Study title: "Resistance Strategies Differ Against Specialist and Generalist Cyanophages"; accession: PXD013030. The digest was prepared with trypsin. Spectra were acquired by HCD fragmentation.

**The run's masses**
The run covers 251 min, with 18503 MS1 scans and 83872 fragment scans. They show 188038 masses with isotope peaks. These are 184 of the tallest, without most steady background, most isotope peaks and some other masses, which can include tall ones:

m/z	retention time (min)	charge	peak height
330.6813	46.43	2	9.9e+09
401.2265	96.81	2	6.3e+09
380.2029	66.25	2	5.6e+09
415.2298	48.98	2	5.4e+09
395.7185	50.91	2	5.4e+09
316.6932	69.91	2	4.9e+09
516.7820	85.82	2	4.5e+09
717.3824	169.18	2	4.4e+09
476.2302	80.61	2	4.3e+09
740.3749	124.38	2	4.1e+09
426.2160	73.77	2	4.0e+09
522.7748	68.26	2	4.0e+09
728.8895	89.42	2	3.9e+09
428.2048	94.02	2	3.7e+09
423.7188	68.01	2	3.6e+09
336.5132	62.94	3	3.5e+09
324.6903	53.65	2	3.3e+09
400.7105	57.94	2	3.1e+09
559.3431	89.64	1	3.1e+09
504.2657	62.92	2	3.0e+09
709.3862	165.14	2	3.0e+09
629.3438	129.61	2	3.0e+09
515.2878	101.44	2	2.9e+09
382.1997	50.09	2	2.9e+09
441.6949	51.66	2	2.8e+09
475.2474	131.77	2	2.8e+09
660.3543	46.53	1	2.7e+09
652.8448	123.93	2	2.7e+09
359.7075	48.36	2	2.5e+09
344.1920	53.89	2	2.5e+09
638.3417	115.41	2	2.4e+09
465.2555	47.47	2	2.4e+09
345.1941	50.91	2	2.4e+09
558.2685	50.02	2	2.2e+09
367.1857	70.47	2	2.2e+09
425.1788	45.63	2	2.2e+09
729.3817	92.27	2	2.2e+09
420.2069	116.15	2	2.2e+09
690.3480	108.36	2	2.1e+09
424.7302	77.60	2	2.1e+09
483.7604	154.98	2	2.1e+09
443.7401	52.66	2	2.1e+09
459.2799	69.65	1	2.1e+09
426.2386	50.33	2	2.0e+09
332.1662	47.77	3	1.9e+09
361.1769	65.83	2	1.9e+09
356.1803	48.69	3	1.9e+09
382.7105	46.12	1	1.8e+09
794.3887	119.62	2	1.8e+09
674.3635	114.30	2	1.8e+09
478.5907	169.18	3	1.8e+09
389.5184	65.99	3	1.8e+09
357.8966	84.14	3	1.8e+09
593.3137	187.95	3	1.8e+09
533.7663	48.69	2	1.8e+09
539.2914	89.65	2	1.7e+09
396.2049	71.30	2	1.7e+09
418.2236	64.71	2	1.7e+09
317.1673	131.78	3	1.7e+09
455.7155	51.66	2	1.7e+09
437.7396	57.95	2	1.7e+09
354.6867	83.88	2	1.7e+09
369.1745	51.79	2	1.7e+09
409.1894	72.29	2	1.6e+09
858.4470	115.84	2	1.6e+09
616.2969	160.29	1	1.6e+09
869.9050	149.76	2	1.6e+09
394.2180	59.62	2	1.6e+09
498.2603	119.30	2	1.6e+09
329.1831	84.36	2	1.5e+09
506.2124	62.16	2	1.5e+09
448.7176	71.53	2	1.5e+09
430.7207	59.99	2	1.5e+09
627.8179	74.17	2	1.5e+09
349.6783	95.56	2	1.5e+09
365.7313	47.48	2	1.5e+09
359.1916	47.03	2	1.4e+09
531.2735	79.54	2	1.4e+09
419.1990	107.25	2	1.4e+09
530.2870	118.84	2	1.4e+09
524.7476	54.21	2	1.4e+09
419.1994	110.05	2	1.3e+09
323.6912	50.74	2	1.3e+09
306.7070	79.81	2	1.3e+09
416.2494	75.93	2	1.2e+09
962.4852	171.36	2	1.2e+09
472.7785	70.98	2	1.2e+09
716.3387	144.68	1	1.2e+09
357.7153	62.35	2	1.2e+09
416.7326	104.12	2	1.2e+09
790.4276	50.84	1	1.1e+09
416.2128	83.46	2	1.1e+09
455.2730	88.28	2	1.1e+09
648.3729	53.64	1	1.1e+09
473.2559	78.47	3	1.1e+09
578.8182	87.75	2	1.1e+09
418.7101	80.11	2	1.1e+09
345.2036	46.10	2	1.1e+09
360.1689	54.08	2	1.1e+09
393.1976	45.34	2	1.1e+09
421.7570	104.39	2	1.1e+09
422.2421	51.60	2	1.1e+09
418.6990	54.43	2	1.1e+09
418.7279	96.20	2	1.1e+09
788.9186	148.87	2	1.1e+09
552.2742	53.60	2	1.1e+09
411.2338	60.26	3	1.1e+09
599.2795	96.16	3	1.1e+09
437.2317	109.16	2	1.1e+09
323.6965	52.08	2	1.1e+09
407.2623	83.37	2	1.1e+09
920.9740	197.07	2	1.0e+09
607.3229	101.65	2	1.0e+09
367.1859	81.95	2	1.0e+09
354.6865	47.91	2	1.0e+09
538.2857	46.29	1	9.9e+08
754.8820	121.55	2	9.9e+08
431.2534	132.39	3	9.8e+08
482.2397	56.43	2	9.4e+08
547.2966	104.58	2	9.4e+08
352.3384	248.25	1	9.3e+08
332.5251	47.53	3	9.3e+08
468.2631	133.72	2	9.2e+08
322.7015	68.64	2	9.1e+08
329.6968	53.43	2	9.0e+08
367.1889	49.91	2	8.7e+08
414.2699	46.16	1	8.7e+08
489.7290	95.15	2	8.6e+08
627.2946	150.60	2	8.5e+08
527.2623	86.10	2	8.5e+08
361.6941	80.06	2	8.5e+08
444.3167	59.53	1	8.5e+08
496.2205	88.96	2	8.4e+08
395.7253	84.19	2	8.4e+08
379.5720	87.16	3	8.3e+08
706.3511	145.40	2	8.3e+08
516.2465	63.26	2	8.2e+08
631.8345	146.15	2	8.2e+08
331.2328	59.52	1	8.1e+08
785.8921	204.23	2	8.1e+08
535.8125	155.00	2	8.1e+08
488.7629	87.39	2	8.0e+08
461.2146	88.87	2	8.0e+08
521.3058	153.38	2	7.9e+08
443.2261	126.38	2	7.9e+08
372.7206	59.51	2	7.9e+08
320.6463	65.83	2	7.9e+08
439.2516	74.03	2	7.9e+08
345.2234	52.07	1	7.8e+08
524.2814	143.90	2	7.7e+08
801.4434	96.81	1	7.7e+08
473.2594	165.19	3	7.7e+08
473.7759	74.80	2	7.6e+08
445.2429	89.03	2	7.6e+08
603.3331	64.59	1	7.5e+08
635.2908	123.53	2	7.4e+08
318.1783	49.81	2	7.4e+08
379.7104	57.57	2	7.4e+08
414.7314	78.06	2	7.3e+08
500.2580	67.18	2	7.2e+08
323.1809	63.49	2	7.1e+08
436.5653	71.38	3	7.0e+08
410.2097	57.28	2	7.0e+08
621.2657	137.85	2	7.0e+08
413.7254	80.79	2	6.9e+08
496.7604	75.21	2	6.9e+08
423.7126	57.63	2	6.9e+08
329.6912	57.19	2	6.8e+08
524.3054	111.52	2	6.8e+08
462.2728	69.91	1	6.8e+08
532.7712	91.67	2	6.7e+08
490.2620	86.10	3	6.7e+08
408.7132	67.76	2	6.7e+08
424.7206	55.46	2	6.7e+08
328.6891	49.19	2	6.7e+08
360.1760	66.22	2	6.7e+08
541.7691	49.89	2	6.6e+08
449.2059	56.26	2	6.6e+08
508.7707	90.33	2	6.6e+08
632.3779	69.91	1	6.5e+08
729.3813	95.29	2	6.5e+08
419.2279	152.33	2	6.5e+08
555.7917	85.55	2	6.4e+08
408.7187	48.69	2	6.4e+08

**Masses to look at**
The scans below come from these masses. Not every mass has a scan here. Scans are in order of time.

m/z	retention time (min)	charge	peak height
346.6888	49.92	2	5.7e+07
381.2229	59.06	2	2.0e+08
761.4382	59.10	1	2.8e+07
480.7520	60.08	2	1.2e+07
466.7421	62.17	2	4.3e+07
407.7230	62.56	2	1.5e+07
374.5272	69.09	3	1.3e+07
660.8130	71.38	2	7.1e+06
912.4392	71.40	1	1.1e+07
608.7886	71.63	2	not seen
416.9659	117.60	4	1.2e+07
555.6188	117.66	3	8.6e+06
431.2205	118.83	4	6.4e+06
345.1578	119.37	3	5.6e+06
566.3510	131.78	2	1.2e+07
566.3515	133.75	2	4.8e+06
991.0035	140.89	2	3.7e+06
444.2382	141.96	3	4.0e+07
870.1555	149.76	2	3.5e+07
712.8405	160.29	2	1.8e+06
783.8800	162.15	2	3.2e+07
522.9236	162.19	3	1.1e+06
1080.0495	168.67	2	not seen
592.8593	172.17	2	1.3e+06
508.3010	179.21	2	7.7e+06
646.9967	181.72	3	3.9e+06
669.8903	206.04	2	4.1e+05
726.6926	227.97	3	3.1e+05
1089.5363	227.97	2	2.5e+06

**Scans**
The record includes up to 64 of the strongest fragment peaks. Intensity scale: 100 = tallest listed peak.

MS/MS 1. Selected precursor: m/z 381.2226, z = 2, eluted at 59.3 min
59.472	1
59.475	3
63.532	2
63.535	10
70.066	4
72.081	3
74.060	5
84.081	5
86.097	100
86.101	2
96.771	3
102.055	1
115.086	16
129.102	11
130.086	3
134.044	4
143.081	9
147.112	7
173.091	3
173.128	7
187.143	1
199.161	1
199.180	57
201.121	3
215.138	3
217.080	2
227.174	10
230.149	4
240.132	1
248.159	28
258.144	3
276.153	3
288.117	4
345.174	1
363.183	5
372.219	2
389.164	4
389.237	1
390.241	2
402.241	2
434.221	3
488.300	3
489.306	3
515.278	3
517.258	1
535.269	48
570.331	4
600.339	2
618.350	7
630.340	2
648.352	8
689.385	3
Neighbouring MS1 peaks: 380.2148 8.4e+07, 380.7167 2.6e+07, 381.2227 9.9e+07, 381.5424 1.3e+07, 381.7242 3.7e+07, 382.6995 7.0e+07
Peak annotations: 74.06 [Imm-T] | 84.08 [Imm-K-NH3] | 86.10 [Imm-L/I] | 129.10 [y1-H2O] | 130.09 [y1-NH3] | 147.11 [y1] | 173.09 [int TA] | 187.14 [int IT-CO] | 199.18 [a2] | 215.14 [int IT] | 217.08 [int DT] | 227.17 [b2] | 230.15 [y2-H2O] | 248.16 [y2] | 288.12 [int TAD] | 345.17 [y3-H2O] | 363.18 [y3] | 372.22 [precursor-H2O^2] | 389.16 [int TADT] | 434.22 [y4] | 517.26 [y5-H2O] | 535.27 [y5] | 630.34 [y6-H2O] | 648.35 [y6]
Assignment: LITADTK
Conf.: confident
Competing matches: none close

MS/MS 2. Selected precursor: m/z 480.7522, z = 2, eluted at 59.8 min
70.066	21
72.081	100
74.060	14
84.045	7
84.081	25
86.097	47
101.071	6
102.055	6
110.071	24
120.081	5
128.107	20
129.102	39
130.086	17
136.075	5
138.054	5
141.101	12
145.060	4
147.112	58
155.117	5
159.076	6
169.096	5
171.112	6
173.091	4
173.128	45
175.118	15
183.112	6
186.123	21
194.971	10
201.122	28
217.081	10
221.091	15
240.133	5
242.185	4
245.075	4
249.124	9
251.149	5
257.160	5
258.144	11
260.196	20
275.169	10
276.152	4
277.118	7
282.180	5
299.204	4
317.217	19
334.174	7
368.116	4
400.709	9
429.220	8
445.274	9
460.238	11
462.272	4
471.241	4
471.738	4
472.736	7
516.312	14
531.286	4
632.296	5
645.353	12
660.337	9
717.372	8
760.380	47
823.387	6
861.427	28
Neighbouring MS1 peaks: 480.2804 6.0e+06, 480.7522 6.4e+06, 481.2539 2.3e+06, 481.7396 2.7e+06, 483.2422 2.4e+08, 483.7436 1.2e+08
Peak annotations: 72.08 [Imm-V] | 74.06 [Imm-T] | 84.05 [Imm-E-H2O] | 84.08 [Imm-K-NH3] | 86.10 [Imm-L/I] | 101.07 [Imm-Q] | 102.06 [Imm-E] | 129.10 [y1-H2O] | 130.09 [y1-NH3] | 147.11 [y1] | 171.11 [int GL] | 173.13 [a2] | 183.11 [b2-H2O] | 201.12 [b2] | 217.08 [int TD] | 245.08 [int DE] | 257.16 [y2-H2O] | 258.14 [y2-NH3] | 275.17 [y2] | 445.27 [y4] | 516.31 [y5] | 645.35 [y6] | 760.38 [y7] | 861.43 [y8]
Assignment: VTDEAGLQK
Conf.: confident
Competing matches: none close

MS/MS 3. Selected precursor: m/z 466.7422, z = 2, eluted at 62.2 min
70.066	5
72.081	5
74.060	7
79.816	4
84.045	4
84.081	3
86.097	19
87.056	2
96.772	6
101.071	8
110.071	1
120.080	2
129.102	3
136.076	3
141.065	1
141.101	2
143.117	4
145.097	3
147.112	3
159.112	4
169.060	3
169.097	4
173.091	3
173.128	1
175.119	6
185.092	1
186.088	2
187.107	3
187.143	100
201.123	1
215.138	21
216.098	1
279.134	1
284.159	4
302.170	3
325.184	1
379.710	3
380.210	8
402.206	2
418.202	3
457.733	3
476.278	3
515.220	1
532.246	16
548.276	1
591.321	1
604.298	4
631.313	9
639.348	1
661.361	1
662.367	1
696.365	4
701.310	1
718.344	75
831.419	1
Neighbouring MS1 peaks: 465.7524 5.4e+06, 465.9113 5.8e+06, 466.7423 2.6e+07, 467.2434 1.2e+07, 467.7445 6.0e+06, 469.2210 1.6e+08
Peak annotations: 72.08 [Imm-V] | 74.06 [a1] | 84.05 [Imm-E-H2O] | 86.10 [Imm-L/I] | 87.06 [Imm-N] | 159.11 [int SV-CO] | 169.10 [int SV-H2O] | 173.13 [int LS-CO] | 175.12 [y1] | 187.11 [int SV] | 187.14 [a2] | 201.12 [int LS] | 215.14 [b2] | 284.16 [b3-H2O] | 302.17 [b3] | 418.20 [y3] | 457.73 [precursor-H2O^2] | 515.22 [y4-NH3] | 532.25 [y4] | 631.31 [y5] | 718.34 [y6]
Assignment: TLSVNNER
Conf.: confident
Competing matches: none close

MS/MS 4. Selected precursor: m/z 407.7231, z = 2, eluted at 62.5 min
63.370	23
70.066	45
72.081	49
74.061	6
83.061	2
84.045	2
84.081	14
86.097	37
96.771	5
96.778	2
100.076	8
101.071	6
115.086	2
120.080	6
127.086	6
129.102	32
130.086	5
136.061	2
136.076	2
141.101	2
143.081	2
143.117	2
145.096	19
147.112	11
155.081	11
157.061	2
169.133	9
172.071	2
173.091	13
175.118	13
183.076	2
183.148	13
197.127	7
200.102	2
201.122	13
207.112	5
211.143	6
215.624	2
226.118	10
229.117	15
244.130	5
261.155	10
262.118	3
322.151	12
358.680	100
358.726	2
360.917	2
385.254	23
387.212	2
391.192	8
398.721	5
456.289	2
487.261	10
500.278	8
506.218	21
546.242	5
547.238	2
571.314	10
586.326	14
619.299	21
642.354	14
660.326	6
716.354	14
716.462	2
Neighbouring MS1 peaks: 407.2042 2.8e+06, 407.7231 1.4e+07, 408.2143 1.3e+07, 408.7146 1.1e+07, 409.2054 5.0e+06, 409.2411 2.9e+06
Peak annotations: 70.07 [Imm-P] | 72.08 [Imm-V] | 74.06 [Imm-T] | 84.05 [Imm-E-H2O] | 175.12 [y1] | 201.12 [a2] | 207.11 [y4-NH3^2] | 215.62 [y4^2] | 229.12 [b2] | 398.72 [precursor-H2O^2] | 487.26 [y5] | 586.33 [y6]
Assignment: VEVGPGTR
Conf.: probable
Competing matches: none close

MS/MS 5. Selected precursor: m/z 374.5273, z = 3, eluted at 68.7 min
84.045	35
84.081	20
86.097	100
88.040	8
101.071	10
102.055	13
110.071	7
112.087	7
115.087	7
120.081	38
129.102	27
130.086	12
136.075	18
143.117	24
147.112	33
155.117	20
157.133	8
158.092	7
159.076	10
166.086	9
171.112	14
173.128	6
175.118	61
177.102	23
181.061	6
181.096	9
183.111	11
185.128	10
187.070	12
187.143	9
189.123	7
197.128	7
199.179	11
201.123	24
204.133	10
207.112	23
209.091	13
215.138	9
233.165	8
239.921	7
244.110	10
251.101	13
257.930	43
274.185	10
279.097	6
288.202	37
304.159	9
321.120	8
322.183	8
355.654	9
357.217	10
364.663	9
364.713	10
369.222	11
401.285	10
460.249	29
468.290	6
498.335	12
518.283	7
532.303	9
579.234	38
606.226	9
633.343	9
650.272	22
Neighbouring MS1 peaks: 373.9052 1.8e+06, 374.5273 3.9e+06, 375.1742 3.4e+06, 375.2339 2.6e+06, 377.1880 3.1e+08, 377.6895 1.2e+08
Peak annotations: 84.05 [Imm-E-H2O] | 86.10 [Imm-L/I] | 88.04 [Imm-D] | 101.07 [Imm-Q] | 102.06 [a1] | 110.07 [Imm-H] | 112.09 [Imm-R-NH3] | 158.09 [y1-NH3] | 175.12 [y1] | 288.20 [y2] | 401.29 [y3] | 498.34 [y4] | 606.23 [b5-H2O]
Assignment: EDNHQPLLR
Conf.: probable
Competing matches: none close

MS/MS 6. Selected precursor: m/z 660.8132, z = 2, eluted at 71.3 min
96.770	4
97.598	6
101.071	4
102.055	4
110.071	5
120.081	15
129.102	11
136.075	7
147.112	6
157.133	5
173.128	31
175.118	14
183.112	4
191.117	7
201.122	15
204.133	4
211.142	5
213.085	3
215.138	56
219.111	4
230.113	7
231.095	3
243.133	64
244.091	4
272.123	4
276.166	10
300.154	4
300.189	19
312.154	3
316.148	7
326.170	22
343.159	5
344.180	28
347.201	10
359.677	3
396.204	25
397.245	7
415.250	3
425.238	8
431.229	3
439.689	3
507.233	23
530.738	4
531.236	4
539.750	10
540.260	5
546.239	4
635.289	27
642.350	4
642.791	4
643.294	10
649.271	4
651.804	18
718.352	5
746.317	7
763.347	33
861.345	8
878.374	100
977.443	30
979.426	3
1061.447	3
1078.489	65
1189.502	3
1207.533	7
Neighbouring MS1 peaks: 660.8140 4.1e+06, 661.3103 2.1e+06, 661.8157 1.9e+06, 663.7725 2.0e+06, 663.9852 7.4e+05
Peak annotations: 101.07 [Imm-Q] | 102.06 [Imm-E] | 173.13 [int TV-CO] | 175.12 [y1] | 183.11 [int TV-H2O] | 201.12 [int TV] | 213.09 [int ET-H2O] | 215.14 [a2] | 231.10 [int ET] | 243.13 [b2] | 244.09 [int DQ] | 276.17 [y2] | 316.15 [int TVD] | 326.17 [b3-H2O] | 343.16 [int VDQ] | 344.18 [b3] | 347.20 [y3] | 425.24 [b4-H2O] | 439.69 [y7^2] | 507.23 [y4] | 530.74 [y9-H2O^2] | 531.24 [y9-NH3^2] | 539.75 [y9^2] | 540.26 [b5-H2O] | 635.29 [y5] | 651.80 [precursor-H2O^2] | 746.32 [y6-NH3] | 763.35 [y6] | 861.35 [y7-NH3] | 878.37 [y7] | 977.44 [y8] | 1078.49 [y9] | 1207.53 [y10]
Assignment: LETVDQQC[Carbamidomethyl]ATR
Conf.: confident
Competing matches: none close

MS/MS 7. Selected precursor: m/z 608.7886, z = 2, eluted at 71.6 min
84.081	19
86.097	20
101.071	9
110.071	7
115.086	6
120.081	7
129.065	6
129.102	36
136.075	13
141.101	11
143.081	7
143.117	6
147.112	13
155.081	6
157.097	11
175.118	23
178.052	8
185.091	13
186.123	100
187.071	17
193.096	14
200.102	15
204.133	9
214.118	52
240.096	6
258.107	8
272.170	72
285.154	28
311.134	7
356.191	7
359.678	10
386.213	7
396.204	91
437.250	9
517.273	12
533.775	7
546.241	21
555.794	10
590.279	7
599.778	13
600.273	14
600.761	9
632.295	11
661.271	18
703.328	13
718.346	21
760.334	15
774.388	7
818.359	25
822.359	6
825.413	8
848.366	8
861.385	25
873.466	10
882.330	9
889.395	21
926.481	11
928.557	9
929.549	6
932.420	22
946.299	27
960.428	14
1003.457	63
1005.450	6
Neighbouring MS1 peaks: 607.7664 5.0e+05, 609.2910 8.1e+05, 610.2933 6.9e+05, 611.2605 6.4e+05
Peak annotations: 175.12 [y1] | 186.12 [a2] | 214.12 [b2] | 285.15 [b3] | 356.19 [b4] | 386.21 [y3] | 546.24 [y4] | 599.78 [precursor-H2O^2] | 600.27 [precursor-NH3^2] | 661.27 [y5] | 760.33 [y6] | 861.39 [y7] | 932.42 [y8] | 1003.46 [y9]
Assignment: [Carbamidomethyl]-GVAATVDC[Carbamidomethyl]PNR
Conf.: likely
Competing matches: none close

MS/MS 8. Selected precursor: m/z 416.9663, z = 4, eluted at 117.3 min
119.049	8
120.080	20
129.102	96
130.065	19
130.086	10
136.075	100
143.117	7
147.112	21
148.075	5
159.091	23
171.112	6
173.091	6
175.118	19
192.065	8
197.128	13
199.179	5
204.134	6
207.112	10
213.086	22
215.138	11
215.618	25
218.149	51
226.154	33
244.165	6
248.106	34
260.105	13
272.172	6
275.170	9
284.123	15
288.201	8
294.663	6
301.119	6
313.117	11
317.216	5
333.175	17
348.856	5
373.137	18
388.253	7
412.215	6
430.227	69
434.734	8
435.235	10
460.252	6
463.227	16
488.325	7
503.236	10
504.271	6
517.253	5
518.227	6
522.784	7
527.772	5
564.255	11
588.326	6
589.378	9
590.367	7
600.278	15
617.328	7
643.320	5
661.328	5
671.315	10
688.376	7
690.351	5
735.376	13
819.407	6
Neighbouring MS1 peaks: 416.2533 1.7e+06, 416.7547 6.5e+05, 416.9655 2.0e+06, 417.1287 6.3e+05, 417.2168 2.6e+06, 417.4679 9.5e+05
Peak annotations: 129.10 [y1-H2O] | 130.09 [y1-NH3] | 136.08 [Imm-Y] | 147.11 [y1] | 159.09 [Imm-W] | 213.09 [int PD] | 215.62 [y4^2] | 218.15 [y2] | 226.15 [b2] | 284.12 [int PDA] | 333.18 [y3] | 412.22 [y4-H2O] | 430.23 [y4] | 434.73 [b8-H2O^2] | 463.23 [int PDIH] | 527.77 [b9-H2O^2] | 661.33 [int PDIHPT] | 688.38 [b6]
Assignment: PKPDIHPTWYPDAK
Conf.: probable
Competing matches: none close

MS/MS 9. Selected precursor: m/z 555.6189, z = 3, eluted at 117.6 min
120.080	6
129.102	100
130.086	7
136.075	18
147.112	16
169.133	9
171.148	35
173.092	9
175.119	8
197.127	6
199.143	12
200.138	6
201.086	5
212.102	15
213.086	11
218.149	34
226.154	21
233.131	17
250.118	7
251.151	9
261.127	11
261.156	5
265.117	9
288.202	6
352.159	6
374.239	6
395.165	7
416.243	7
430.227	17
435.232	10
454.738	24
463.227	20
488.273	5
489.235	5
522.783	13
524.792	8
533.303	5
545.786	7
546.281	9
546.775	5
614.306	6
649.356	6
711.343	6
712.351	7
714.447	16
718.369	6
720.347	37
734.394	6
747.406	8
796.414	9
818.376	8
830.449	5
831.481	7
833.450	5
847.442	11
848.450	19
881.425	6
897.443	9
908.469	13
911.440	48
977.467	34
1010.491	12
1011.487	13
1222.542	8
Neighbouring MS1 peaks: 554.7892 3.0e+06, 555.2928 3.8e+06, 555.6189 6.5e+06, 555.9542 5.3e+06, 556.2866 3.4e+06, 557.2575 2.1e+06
The same neutral mass as scan 8, in a different charge state and at about the same time. Shared peaks include that scan's b2, y1, y2 and y4.
Peak annotations: 129.10 [y1-H2O] | 130.09 [y1-NH3] | 136.08 [Imm-Y] | 147.11 [y1] | 200.14 [y2-H2O] | 218.15 [y2] | 226.15 [b2] | 430.23 [y4] | 463.23 [int PDIH] | 489.24 [y8^2] | 533.30 [b5-H2O] | 614.31 [y10^2] | 711.34 [y12-H2O^2] | 720.35 [y12^2] | 977.47 [y8]
Assignment: PKPDIHPTWYPDAK
Conf.: probable
Competing matches: none close

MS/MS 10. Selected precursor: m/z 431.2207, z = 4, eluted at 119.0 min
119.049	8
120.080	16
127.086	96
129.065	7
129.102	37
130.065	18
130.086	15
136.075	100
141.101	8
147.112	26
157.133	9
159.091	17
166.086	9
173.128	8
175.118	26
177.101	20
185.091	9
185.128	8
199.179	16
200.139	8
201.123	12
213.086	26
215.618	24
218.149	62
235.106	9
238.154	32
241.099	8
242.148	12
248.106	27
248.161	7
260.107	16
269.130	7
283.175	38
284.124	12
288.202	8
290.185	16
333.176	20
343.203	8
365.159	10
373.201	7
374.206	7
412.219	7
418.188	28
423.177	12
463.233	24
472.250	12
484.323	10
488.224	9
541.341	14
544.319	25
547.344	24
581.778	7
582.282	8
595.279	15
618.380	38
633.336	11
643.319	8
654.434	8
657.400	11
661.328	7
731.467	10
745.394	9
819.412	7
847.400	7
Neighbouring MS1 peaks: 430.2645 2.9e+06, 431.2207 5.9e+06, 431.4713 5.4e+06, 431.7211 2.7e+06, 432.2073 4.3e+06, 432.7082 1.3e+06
Peak annotations: 127.09 [a1] | 129.10 [y1-H2O] | 130.09 [y1-NH3] | 136.08 [Imm-Y] | 147.11 [y1] | 159.09 [Imm-W] | 200.14 [y2-H2O] | 201.12 [y2-NH3] | 215.62 [y4^2] | 218.15 [y2] | 283.18 [b2] | 284.12 [int PDA] | 333.18 [y3] | 373.20 [b6^2] | 412.22 [y4-H2O] | 472.25 [b8^2] | 661.33 [int PDIHPT] | 745.39 [b6]
Assignment: [Carbamidomethyl]-PKPDIHPTWYPDAK
Conf.: possible
Competing matches: PK[Carbamidomethyl]PDIHPTWYPDAK [unlikely]

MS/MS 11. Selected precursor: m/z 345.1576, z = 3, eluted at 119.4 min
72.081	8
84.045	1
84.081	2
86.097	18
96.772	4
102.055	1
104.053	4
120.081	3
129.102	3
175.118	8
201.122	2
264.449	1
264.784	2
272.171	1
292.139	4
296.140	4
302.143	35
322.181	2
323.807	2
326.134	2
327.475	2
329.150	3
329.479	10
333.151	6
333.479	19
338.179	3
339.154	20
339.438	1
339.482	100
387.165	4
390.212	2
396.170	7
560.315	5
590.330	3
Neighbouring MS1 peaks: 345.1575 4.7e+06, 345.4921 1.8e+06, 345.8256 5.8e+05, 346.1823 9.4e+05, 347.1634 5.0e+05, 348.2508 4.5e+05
Peak annotations: -
Assignment: none found

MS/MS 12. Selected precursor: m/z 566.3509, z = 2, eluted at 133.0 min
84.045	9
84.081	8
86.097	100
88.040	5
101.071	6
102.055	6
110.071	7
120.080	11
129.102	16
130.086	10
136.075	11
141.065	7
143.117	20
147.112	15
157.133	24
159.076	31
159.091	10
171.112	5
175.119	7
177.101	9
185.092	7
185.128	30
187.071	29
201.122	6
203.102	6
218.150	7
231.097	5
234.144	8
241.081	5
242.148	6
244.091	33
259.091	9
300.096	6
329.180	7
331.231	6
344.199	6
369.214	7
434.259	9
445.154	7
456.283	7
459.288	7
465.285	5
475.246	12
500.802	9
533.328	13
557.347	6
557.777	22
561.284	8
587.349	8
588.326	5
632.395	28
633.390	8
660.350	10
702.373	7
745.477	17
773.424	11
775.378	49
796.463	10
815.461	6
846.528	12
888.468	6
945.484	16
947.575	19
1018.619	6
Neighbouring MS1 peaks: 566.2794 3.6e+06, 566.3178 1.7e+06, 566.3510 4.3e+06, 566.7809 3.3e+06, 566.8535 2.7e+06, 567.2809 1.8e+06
Peak annotations: 84.08 [Imm-K-NH3] | 86.10 [Imm-L/I] | 129.10 [y1-H2O] | 130.09 [y1-NH3] | 147.11 [y1] | 157.13 [a2] | 185.13 [b2] | 234.14 [y2] | 369.21 [b4-H2O] | 434.26 [y4] | 465.29 [y9-H2O^2] | 500.80 [y10-H2O^2] | 533.33 [y5] | 557.35 [precursor-H2O^2] | 632.40 [y6] | 745.48 [y7] | 846.53 [y8] | 947.58 [y9] | 1018.62 [y10]
Assignment: LATTLVVTVSK
Conf.: confident
Competing matches: none close
Likely also present: DAGIDVDDIAK [z=2] - 187.07 [b2] | 218.15 [y2] | 244.09 [b3] | 331.23 [y3] | 561.28 [y5] | 660.35 [y6] | 775.38 [y7] | 888.47 [y8] | 945.48 [y9]

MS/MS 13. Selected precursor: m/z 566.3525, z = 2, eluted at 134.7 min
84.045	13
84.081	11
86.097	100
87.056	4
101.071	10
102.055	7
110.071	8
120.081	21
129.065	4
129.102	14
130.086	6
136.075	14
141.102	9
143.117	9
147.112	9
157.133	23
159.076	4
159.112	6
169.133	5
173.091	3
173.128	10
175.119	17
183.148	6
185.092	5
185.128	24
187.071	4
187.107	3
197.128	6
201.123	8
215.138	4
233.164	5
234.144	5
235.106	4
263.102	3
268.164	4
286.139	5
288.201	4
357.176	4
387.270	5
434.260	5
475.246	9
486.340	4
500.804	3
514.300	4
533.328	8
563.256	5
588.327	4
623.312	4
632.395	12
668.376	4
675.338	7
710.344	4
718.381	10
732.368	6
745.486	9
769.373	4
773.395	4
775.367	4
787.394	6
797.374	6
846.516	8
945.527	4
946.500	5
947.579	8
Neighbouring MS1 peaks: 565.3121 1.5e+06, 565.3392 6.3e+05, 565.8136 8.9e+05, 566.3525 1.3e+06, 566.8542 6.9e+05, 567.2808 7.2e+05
The same precursor as scan 12, but 2 min later. Recurring here: scan 12's b2, y1, y2, y4, y5, y6, y7 and y9.
Peak annotations: 84.08 [Imm-K-NH3] | 86.10 [Imm-L/I] | 129.10 [y1-H2O] | 130.09 [y1-NH3] | 147.11 [y1] | 157.13 [a2] | 159.11 [int VS-CO] | 173.09 [int AT] | 173.13 [int VT-CO] | 185.13 [b2] | 187.11 [int VS] | 197.13 [int TL-H2O] | 201.12 [int VT] | 215.14 [int TL] | 234.14 [y2] | 268.16 [b3-H2O] | 434.26 [y4] | 500.80 [y10-H2O^2] | 533.33 [y5] | 632.40 [y6] | 745.49 [y7] | 947.58 [y9]
Assignment: LATTLVVTVSK
Conf.: confident
Competing matches: none close
Likely also present: RAELETSISSGYLDR [z=3] - 175.12 [y1] | 623.31 [y5] | 710.34 [y6] | 787.39 [b7] | 797.37 [y7]

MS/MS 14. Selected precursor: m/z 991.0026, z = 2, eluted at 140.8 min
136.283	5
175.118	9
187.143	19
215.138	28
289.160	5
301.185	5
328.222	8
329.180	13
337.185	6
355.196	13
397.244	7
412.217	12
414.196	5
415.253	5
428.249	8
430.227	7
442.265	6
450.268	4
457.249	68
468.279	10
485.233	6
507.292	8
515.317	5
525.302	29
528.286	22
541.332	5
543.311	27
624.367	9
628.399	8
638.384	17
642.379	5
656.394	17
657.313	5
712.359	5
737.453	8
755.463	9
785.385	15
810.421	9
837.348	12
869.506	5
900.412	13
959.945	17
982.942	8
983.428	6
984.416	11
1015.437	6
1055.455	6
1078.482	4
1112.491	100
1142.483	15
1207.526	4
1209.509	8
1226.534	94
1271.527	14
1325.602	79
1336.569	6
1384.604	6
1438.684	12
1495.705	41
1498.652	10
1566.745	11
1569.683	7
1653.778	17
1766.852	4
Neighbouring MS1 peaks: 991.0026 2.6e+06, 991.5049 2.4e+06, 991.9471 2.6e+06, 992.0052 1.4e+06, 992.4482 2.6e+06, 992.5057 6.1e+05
Peak annotations: 175.12 [y1] | 187.14 [a2] | 215.14 [b2] | 289.16 [y2] | 328.22 [b3] | 329.18 [int ISAG] | 397.24 [b4-H2O] | 415.25 [b4] | 457.25 [y4] | 468.28 [b5-H2O] | 515.32 [a6] | 525.30 [b6-H2O] | 528.29 [y5] | 543.31 [b6] | 628.40 [a7] | 638.38 [b7-H2O] | 656.39 [b7] | 737.45 [b8-H2O] | 755.46 [b8] | 785.39 [y7] | 869.51 [b9] | 900.41 [y8] | 1015.44 [y9] | 1112.49 [y10] | 1209.51 [y11-NH3] | 1226.53 [y11] | 1325.60 [y12] | 1438.68 [y13] | 1495.71 [y14] | 1566.75 [y15] | 1653.78 [y16] | 1766.85 [y17]
Assignment: TIISAGIVNPDDQEAPANR
Conf.: confident
Competing matches: none close

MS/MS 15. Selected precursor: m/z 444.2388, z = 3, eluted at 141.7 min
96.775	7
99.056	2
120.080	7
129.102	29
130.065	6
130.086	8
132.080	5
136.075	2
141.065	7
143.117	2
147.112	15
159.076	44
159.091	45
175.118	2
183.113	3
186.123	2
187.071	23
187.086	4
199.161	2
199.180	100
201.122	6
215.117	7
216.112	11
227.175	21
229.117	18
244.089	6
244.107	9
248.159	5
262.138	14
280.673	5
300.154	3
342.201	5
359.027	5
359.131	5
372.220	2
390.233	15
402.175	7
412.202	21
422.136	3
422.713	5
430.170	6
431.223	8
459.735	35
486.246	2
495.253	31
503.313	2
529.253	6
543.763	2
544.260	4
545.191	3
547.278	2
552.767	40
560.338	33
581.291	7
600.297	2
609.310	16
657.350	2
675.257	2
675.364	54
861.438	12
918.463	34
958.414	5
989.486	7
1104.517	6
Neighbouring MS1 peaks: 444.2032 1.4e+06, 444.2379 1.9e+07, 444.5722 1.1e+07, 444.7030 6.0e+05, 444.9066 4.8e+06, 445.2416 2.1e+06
Peak annotations: 129.10 [y1-H2O] | 130.09 [y1-NH3] | 147.11 [y1] | 159.08 [int DA-CO] | 159.09 [Imm-W] | 187.07 [int DA] | 199.18 [a2] | 201.12 [int LD-CO] | 216.11 [int GW-CO] | 227.18 [b2] | 229.12 [int LD] | 244.09 [int DAG] | 244.11 [int GW] | 262.14 [y2] | 280.67 [y5^2] | 300.15 [int LDA] | 342.20 [b3] | 359.13 [int GWD] | 372.22 [y3-H2O] | 390.23 [y3] | 422.71 [y7-NH3^2] | 430.17 [int DAGW] | 431.22 [y7^2] | 459.74 [y8^2] | 486.25 [y9-H2O^2] | 495.25 [y9^2] | 503.31 [y4] | 543.76 [y10-H2O^2] | 552.77 [y10^2] | 560.34 [y5] | 609.31 [y11^2] | 657.35 [y6-H2O] | 675.36 [y6] | 861.44 [y7] | 918.46 [y8] | 1104.52 [y10]
Assignment: LLDAGWDGLKDK
Conf.: confident
Competing matches: none close

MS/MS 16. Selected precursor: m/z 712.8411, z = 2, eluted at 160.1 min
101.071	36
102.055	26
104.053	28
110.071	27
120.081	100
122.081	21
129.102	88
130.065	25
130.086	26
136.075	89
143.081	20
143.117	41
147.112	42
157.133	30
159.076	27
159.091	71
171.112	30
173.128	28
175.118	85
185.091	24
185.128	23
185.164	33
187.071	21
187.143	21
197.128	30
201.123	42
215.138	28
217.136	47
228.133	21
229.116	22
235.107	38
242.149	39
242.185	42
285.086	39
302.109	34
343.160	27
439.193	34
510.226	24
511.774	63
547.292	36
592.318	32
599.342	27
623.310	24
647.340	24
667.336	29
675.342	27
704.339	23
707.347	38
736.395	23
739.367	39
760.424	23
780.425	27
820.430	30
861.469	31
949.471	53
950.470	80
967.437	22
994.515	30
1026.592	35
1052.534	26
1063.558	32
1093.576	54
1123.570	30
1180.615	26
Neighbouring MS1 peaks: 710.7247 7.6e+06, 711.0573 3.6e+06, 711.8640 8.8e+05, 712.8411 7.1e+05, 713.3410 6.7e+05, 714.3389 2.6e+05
Peak annotations: 101.07 [Imm-Q] | 102.06 [Imm-E] | 110.07 [Imm-H] | 159.09 [Imm-W] | 302.11 [b2] | 439.19 [y4] | 510.23 [y5] | 623.31 [y6] | 704.34 [precursor-NH3^2] | 736.40 [y7] | 1052.53 [y10] | 1123.57 [b10]
Assignment: WDATSQLLAHGPE
Conf.: probable
Competing matches: none close

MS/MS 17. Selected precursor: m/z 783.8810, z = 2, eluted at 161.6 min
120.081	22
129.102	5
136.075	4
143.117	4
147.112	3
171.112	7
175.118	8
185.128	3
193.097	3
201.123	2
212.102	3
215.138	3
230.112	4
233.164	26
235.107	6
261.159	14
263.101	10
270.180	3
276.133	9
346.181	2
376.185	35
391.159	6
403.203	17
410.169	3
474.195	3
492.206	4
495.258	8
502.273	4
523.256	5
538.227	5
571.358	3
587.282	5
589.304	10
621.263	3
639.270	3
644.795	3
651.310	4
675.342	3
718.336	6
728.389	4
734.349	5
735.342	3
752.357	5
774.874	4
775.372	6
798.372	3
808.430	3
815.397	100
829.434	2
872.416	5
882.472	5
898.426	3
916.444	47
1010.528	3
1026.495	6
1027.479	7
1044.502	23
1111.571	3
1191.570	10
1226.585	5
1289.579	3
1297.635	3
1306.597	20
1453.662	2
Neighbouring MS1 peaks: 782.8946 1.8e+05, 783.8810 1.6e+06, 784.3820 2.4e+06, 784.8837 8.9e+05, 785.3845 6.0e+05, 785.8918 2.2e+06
Peak annotations: 120.08 [Imm-F] | 175.12 [y1] | 212.10 [int QT-H2O] | 230.11 [int QT] | 233.16 [a2] | 235.11 [int FD-CO] | 261.16 [b2] | 263.10 [int FD] | 276.13 [int FQ] | 346.18 [y3] | 376.19 [b3] | 391.16 [int DFQ] | 403.20 [y4] | 410.17 [int FDF] | 492.21 [int DFQT] | 495.26 [a4] | 502.27 [y5] | 523.26 [b4] | 538.23 [int FDFQ] | 587.28 [y11-H2O^2] | 589.30 [y6] | 644.80 [y12-H2O^2] | 651.31 [b5] | 734.35 [b6-H2O] | 752.36 [b6] | 774.87 [precursor-H2O^2] | 775.37 [precursor-NH3^2] | 798.37 [y8-NH3] | 815.40 [y8] | 898.43 [y9-H2O] | 916.44 [y9] | 1026.50 [y10-H2O] | 1027.48 [y10-NH3] | 1044.50 [y10] | 1191.57 [y11] | 1289.58 [y12-NH3] | 1306.60 [y12] | 1453.66 [y13]
Assignment: IFDFQTPESVGGNR
Conf.: confident
Competing matches: none close

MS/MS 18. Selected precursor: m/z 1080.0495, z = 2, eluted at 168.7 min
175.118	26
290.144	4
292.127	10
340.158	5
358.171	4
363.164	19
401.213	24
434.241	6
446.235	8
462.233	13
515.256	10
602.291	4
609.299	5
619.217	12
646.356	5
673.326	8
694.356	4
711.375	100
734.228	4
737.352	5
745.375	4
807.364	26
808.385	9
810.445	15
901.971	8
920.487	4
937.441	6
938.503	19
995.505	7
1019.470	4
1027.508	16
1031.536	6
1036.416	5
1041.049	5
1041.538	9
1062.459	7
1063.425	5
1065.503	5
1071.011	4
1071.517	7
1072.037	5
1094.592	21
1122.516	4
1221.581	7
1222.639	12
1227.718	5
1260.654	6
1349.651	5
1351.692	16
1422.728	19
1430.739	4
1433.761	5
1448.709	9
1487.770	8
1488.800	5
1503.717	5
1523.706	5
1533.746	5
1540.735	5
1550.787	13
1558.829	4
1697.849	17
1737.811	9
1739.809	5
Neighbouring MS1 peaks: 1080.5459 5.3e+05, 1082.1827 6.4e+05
Peak annotations: 175.12 [y1] | 292.13 [b3] | 363.16 [b4] | 401.21 [y3] | 434.24 [a5] | 446.24 [int AVFQ] | 462.23 [b5] | 515.26 [y4] | 609.30 [b6] | 694.36 [y6-NH3] | 711.38 [y6] | 737.35 [b7] | 810.45 [y7] | 920.49 [y8-H2O] | 937.44 [b9] | 938.50 [y8] | 1065.50 [b10] | 1094.59 [y10] | 1122.52 [b11] | 1221.58 [b12] | 1222.64 [y11] | 1349.65 [b13] | 1351.69 [y12] | 1422.73 [y13] | 1448.71 [b14] | 1533.75 [y14-NH3] | 1550.79 [y14] | 1697.85 [y15]
Assignment: GAYAVFQAEQGVQVPVNPER
Conf.: confident
Competing matches: none close

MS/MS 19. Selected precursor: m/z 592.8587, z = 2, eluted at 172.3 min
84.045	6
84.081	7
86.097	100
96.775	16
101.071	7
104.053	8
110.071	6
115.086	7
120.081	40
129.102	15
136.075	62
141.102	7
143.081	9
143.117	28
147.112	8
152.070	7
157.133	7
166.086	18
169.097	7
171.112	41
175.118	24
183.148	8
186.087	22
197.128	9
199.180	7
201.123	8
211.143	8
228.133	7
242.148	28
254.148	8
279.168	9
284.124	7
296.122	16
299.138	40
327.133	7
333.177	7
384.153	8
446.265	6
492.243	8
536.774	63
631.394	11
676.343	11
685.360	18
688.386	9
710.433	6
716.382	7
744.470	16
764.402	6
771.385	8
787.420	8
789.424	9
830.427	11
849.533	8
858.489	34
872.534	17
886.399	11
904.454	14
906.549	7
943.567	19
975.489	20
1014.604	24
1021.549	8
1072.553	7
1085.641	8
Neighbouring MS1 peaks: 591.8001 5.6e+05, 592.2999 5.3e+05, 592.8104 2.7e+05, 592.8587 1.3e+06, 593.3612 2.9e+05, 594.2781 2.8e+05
Peak annotations: 84.05 [Imm-Q-NH3] | 86.10 [Imm-L/I] | 101.07 [Imm-Q] | 120.08 [Imm-F] | 143.12 [a2] | 166.09 [y1] | 171.11 [b2] | 242.15 [b3] | 279.17 [y2] | 631.39 [y5] | 710.43 [b7] | 744.47 [y6] | 872.53 [y7] | 906.55 [b9] | 943.57 [y8] | 1014.60 [y9] | 1085.64 [y10]
Assignment: VAAAQIRPVLF
Conf.: confident
Competing matches: none close

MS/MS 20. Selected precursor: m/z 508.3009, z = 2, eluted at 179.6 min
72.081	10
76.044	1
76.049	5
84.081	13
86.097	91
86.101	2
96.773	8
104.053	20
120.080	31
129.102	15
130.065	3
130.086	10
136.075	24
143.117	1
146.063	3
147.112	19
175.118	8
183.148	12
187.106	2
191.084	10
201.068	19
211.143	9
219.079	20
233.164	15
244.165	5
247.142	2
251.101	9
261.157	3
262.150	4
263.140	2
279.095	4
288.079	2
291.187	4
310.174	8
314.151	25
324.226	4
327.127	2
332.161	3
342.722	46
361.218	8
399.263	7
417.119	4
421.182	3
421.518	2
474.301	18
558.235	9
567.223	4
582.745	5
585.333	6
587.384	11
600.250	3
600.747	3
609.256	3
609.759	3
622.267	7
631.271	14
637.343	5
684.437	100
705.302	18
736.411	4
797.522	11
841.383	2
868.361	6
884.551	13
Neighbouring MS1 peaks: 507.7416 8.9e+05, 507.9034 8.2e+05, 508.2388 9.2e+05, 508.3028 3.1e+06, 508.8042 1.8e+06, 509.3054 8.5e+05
Peak annotations: 72.08 [Imm-V] | 86.10 [Imm-L/I] | 104.05 [Imm-M] | 175.12 [y1] | 183.15 [int LP-CO] | 187.11 [int VS] | 191.08 [a2] | 201.07 [b2-H2O] | 211.14 [int LP] | 219.08 [b2] | 262.15 [y2] | 314.15 [b3-H2O] | 324.23 [int LPL] | 332.16 [b3] | 342.72 [y6^2] | 361.22 [y3] | 399.26 [y7^2] | 474.30 [y4] | 587.38 [y5] | 684.44 [y6] | 797.52 [y7] | 884.55 [y8]
Assignment: MSLPLLVSR
Conf.: confident
Competing matches: none close

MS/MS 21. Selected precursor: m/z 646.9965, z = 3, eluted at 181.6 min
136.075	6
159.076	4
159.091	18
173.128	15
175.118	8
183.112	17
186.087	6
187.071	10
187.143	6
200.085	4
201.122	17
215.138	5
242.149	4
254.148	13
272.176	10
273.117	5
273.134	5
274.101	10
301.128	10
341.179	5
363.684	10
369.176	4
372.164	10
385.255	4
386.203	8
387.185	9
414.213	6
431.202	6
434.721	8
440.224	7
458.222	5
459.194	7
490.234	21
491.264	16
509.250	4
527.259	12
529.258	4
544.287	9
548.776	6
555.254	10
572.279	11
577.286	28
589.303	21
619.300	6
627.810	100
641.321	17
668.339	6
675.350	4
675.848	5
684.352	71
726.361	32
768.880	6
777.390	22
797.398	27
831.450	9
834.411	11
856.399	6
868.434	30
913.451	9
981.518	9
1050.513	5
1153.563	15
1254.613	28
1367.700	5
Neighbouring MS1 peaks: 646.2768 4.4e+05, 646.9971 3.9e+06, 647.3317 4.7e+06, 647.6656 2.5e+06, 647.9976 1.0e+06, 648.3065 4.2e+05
Peak annotations: 159.08 [int SA] | 159.09 [Imm-W] | 173.13 [a2] | 175.12 [y1] | 183.11 [b2-H2O] | 186.09 [int AN] | 187.14 [int IT-CO] | 201.12 [b2] | 215.14 [int IT] | 254.15 [b3-H2O] | 273.12 [int SAN] | 273.13 [int NW-CO] | 274.10 [int TGD] | 301.13 [int NW] | 363.68 [y6^2] | 369.18 [b4-NH3] | 372.16 [int ANW] | 386.20 [b4] | 387.19 [int ITGD] | 414.21 [int NWI] | 434.72 [y8^2] | 459.19 [int SANW] | 490.23 [y4] | 491.26 [y9^2] | 544.29 [a5] | 548.78 [y10^2] | 555.25 [b5-NH3] | 572.28 [b5] | 577.29 [y11^2] | 589.30 [y5] | 619.30 [y12-NH3^2] | 627.81 [y12^2] | 641.32 [precursor-NH3^3] | 668.34 [b6-NH3] | 675.35 [y13-H2O^2] | 675.85 [y13-H2O^2+i] | 684.35 [y13^2] | 726.36 [y6] | 768.88 [y14-NH3^2] | 777.39 [y14^2] | 797.40 [y7] | 834.41 [y15^2] | 868.43 [y8] | 913.45 [y17^2] | 981.52 [y9] | 1153.56 [y11] | 1254.61 [y12] | 1367.70 [y13]
Assignment: LSANWITGDIAAHVNSNR
Conf.: confident
Competing matches: none close

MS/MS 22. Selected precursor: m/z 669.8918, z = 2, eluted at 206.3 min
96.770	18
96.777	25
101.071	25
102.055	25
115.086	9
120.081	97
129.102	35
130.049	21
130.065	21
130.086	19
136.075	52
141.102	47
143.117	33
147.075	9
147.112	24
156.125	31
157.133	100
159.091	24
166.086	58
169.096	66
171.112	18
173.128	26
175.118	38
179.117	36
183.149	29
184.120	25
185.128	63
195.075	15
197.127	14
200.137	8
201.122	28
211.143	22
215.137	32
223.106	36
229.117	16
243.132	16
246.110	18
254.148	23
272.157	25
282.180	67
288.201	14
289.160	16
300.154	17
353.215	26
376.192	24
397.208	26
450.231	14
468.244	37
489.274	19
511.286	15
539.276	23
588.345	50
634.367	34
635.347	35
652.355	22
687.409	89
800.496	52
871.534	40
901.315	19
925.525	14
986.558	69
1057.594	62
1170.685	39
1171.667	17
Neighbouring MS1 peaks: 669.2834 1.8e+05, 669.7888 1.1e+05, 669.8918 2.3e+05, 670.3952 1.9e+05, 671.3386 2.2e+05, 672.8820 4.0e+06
Peak annotations: 141.10 [a2] | 157.13 [int LA-CO] | 169.10 [b2] | 173.13 [int LS-CO] | 175.12 [y1] | 183.15 [int PL-CO] | 185.13 [int LA] | 201.12 [int LS] | 211.14 [int PL] | 282.18 [b3] | 289.16 [y3] | 300.15 [int LAD] | 353.22 [b4] | 376.19 [y4] | 397.21 [int PLAD] | 450.23 [b5-H2O] | 468.24 [b5] | 489.27 [y5] | 511.29 [a6] | 539.28 [b6] | 588.35 [y6] | 634.37 [y13^2] | 652.36 [b7] | 687.41 [y7] | 800.50 [y8] | 871.53 [y9] | 986.56 [y10] | 1057.59 [y11] | 1170.69 [y12]
Assignment: APLADAIVVLSGGR
Conf.: confident
Competing matches: none close

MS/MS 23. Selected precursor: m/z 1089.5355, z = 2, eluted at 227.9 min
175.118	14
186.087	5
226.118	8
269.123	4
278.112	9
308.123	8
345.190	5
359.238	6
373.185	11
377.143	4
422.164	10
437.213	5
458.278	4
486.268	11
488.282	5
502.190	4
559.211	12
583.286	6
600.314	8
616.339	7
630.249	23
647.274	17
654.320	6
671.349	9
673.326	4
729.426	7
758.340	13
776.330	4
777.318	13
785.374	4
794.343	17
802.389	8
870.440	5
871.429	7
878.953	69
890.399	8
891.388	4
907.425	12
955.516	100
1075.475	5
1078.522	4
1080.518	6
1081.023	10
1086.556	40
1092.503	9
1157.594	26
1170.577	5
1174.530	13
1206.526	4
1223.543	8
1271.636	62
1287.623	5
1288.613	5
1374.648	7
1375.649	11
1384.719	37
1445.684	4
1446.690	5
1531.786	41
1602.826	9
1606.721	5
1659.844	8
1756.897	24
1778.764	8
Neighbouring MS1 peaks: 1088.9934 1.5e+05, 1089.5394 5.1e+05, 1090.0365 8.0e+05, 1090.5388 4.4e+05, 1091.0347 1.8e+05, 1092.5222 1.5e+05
Peak annotations: 175.12 [y1] | 186.09 [int NA] | 226.12 [int PGA] | 269.12 [int NPG] | 278.11 [int YN] | 308.12 [b3] | 359.24 [y3] | 373.19 [int PGAF] | 422.16 [b4] | 486.27 [int PGAFI] | 488.28 [y4] | 502.19 [b5-NH3] | 559.21 [b6-NH3] | 600.31 [int PGAFIN] | 616.34 [y5] | 630.25 [b7-NH3] | 647.27 [b7] | 729.43 [y6] | 776.33 [b8-H2O] | 777.32 [b8-NH3] | 794.34 [b8] | 870.44 [y16-NH3^2] | 878.95 [y16^2] | 890.40 [b9-NH3] | 907.43 [b9] | 955.52 [y8] | 1075.48 [b11-NH3] | 1080.52 [precursor-H2O^2] | 1081.02 [precursor-NH3^2] | 1086.56 [y9] | 1092.50 [b11] | 1157.59 [y10] | 1206.53 [b12-NH3] | 1223.54 [b12] | 1271.64 [y11] | 1384.72 [y12] | 1531.79 [y13] | 1602.83 [y14] | 1659.84 [y15] | 1756.90 [y16]
Assignment: SGYNPGAFINAMPELQEALR
Conf.: confident
Competing matches: none close

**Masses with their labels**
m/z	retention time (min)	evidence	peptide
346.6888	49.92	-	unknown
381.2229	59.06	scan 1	LITADTK
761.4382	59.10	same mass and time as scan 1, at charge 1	LITADTK
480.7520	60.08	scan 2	VTDEAGLQK
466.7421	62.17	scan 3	TLSVNNER
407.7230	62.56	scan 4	VEVGPGTR
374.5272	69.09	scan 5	EDNHQPLLR
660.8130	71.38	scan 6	LETVDQQC[Carbamidomethyl]ATR
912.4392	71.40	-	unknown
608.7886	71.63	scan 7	[Carbamidomethyl]-GVAATVDC[Carbamidomethyl]PNR (uncertain)
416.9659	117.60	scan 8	PKPDIHPTWYPDAK
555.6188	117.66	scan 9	PKPDIHPTWYPDAK
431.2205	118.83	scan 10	[Carbamidomethyl]-PKPDIHPTWYPDAK (only a guess)
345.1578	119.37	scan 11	unknown
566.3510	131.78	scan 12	LATTLVVTVSK
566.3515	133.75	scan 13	LATTLVVTVSK
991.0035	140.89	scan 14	TIISAGIVNPDDQEAPANR
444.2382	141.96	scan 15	LLDAGWDGLKDK
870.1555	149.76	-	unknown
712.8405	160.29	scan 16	WDATSQLLAHGPE
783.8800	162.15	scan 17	IFDFQTPESVGGNR
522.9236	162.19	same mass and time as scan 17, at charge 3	IFDFQTPESVGGNR
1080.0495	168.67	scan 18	GAYAVFQAEQGVQVPVNPER
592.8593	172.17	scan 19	VAAAQIRPVLF
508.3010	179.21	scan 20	MSLPLLVSR
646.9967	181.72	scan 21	LSANWITGDIAAHVNSNR
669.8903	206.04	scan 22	APLADAIVVLSGGR
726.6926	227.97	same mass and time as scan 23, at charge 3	SGYNPGAFINAMPELQEALR
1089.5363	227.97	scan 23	SGYNPGAFINAMPELQEALR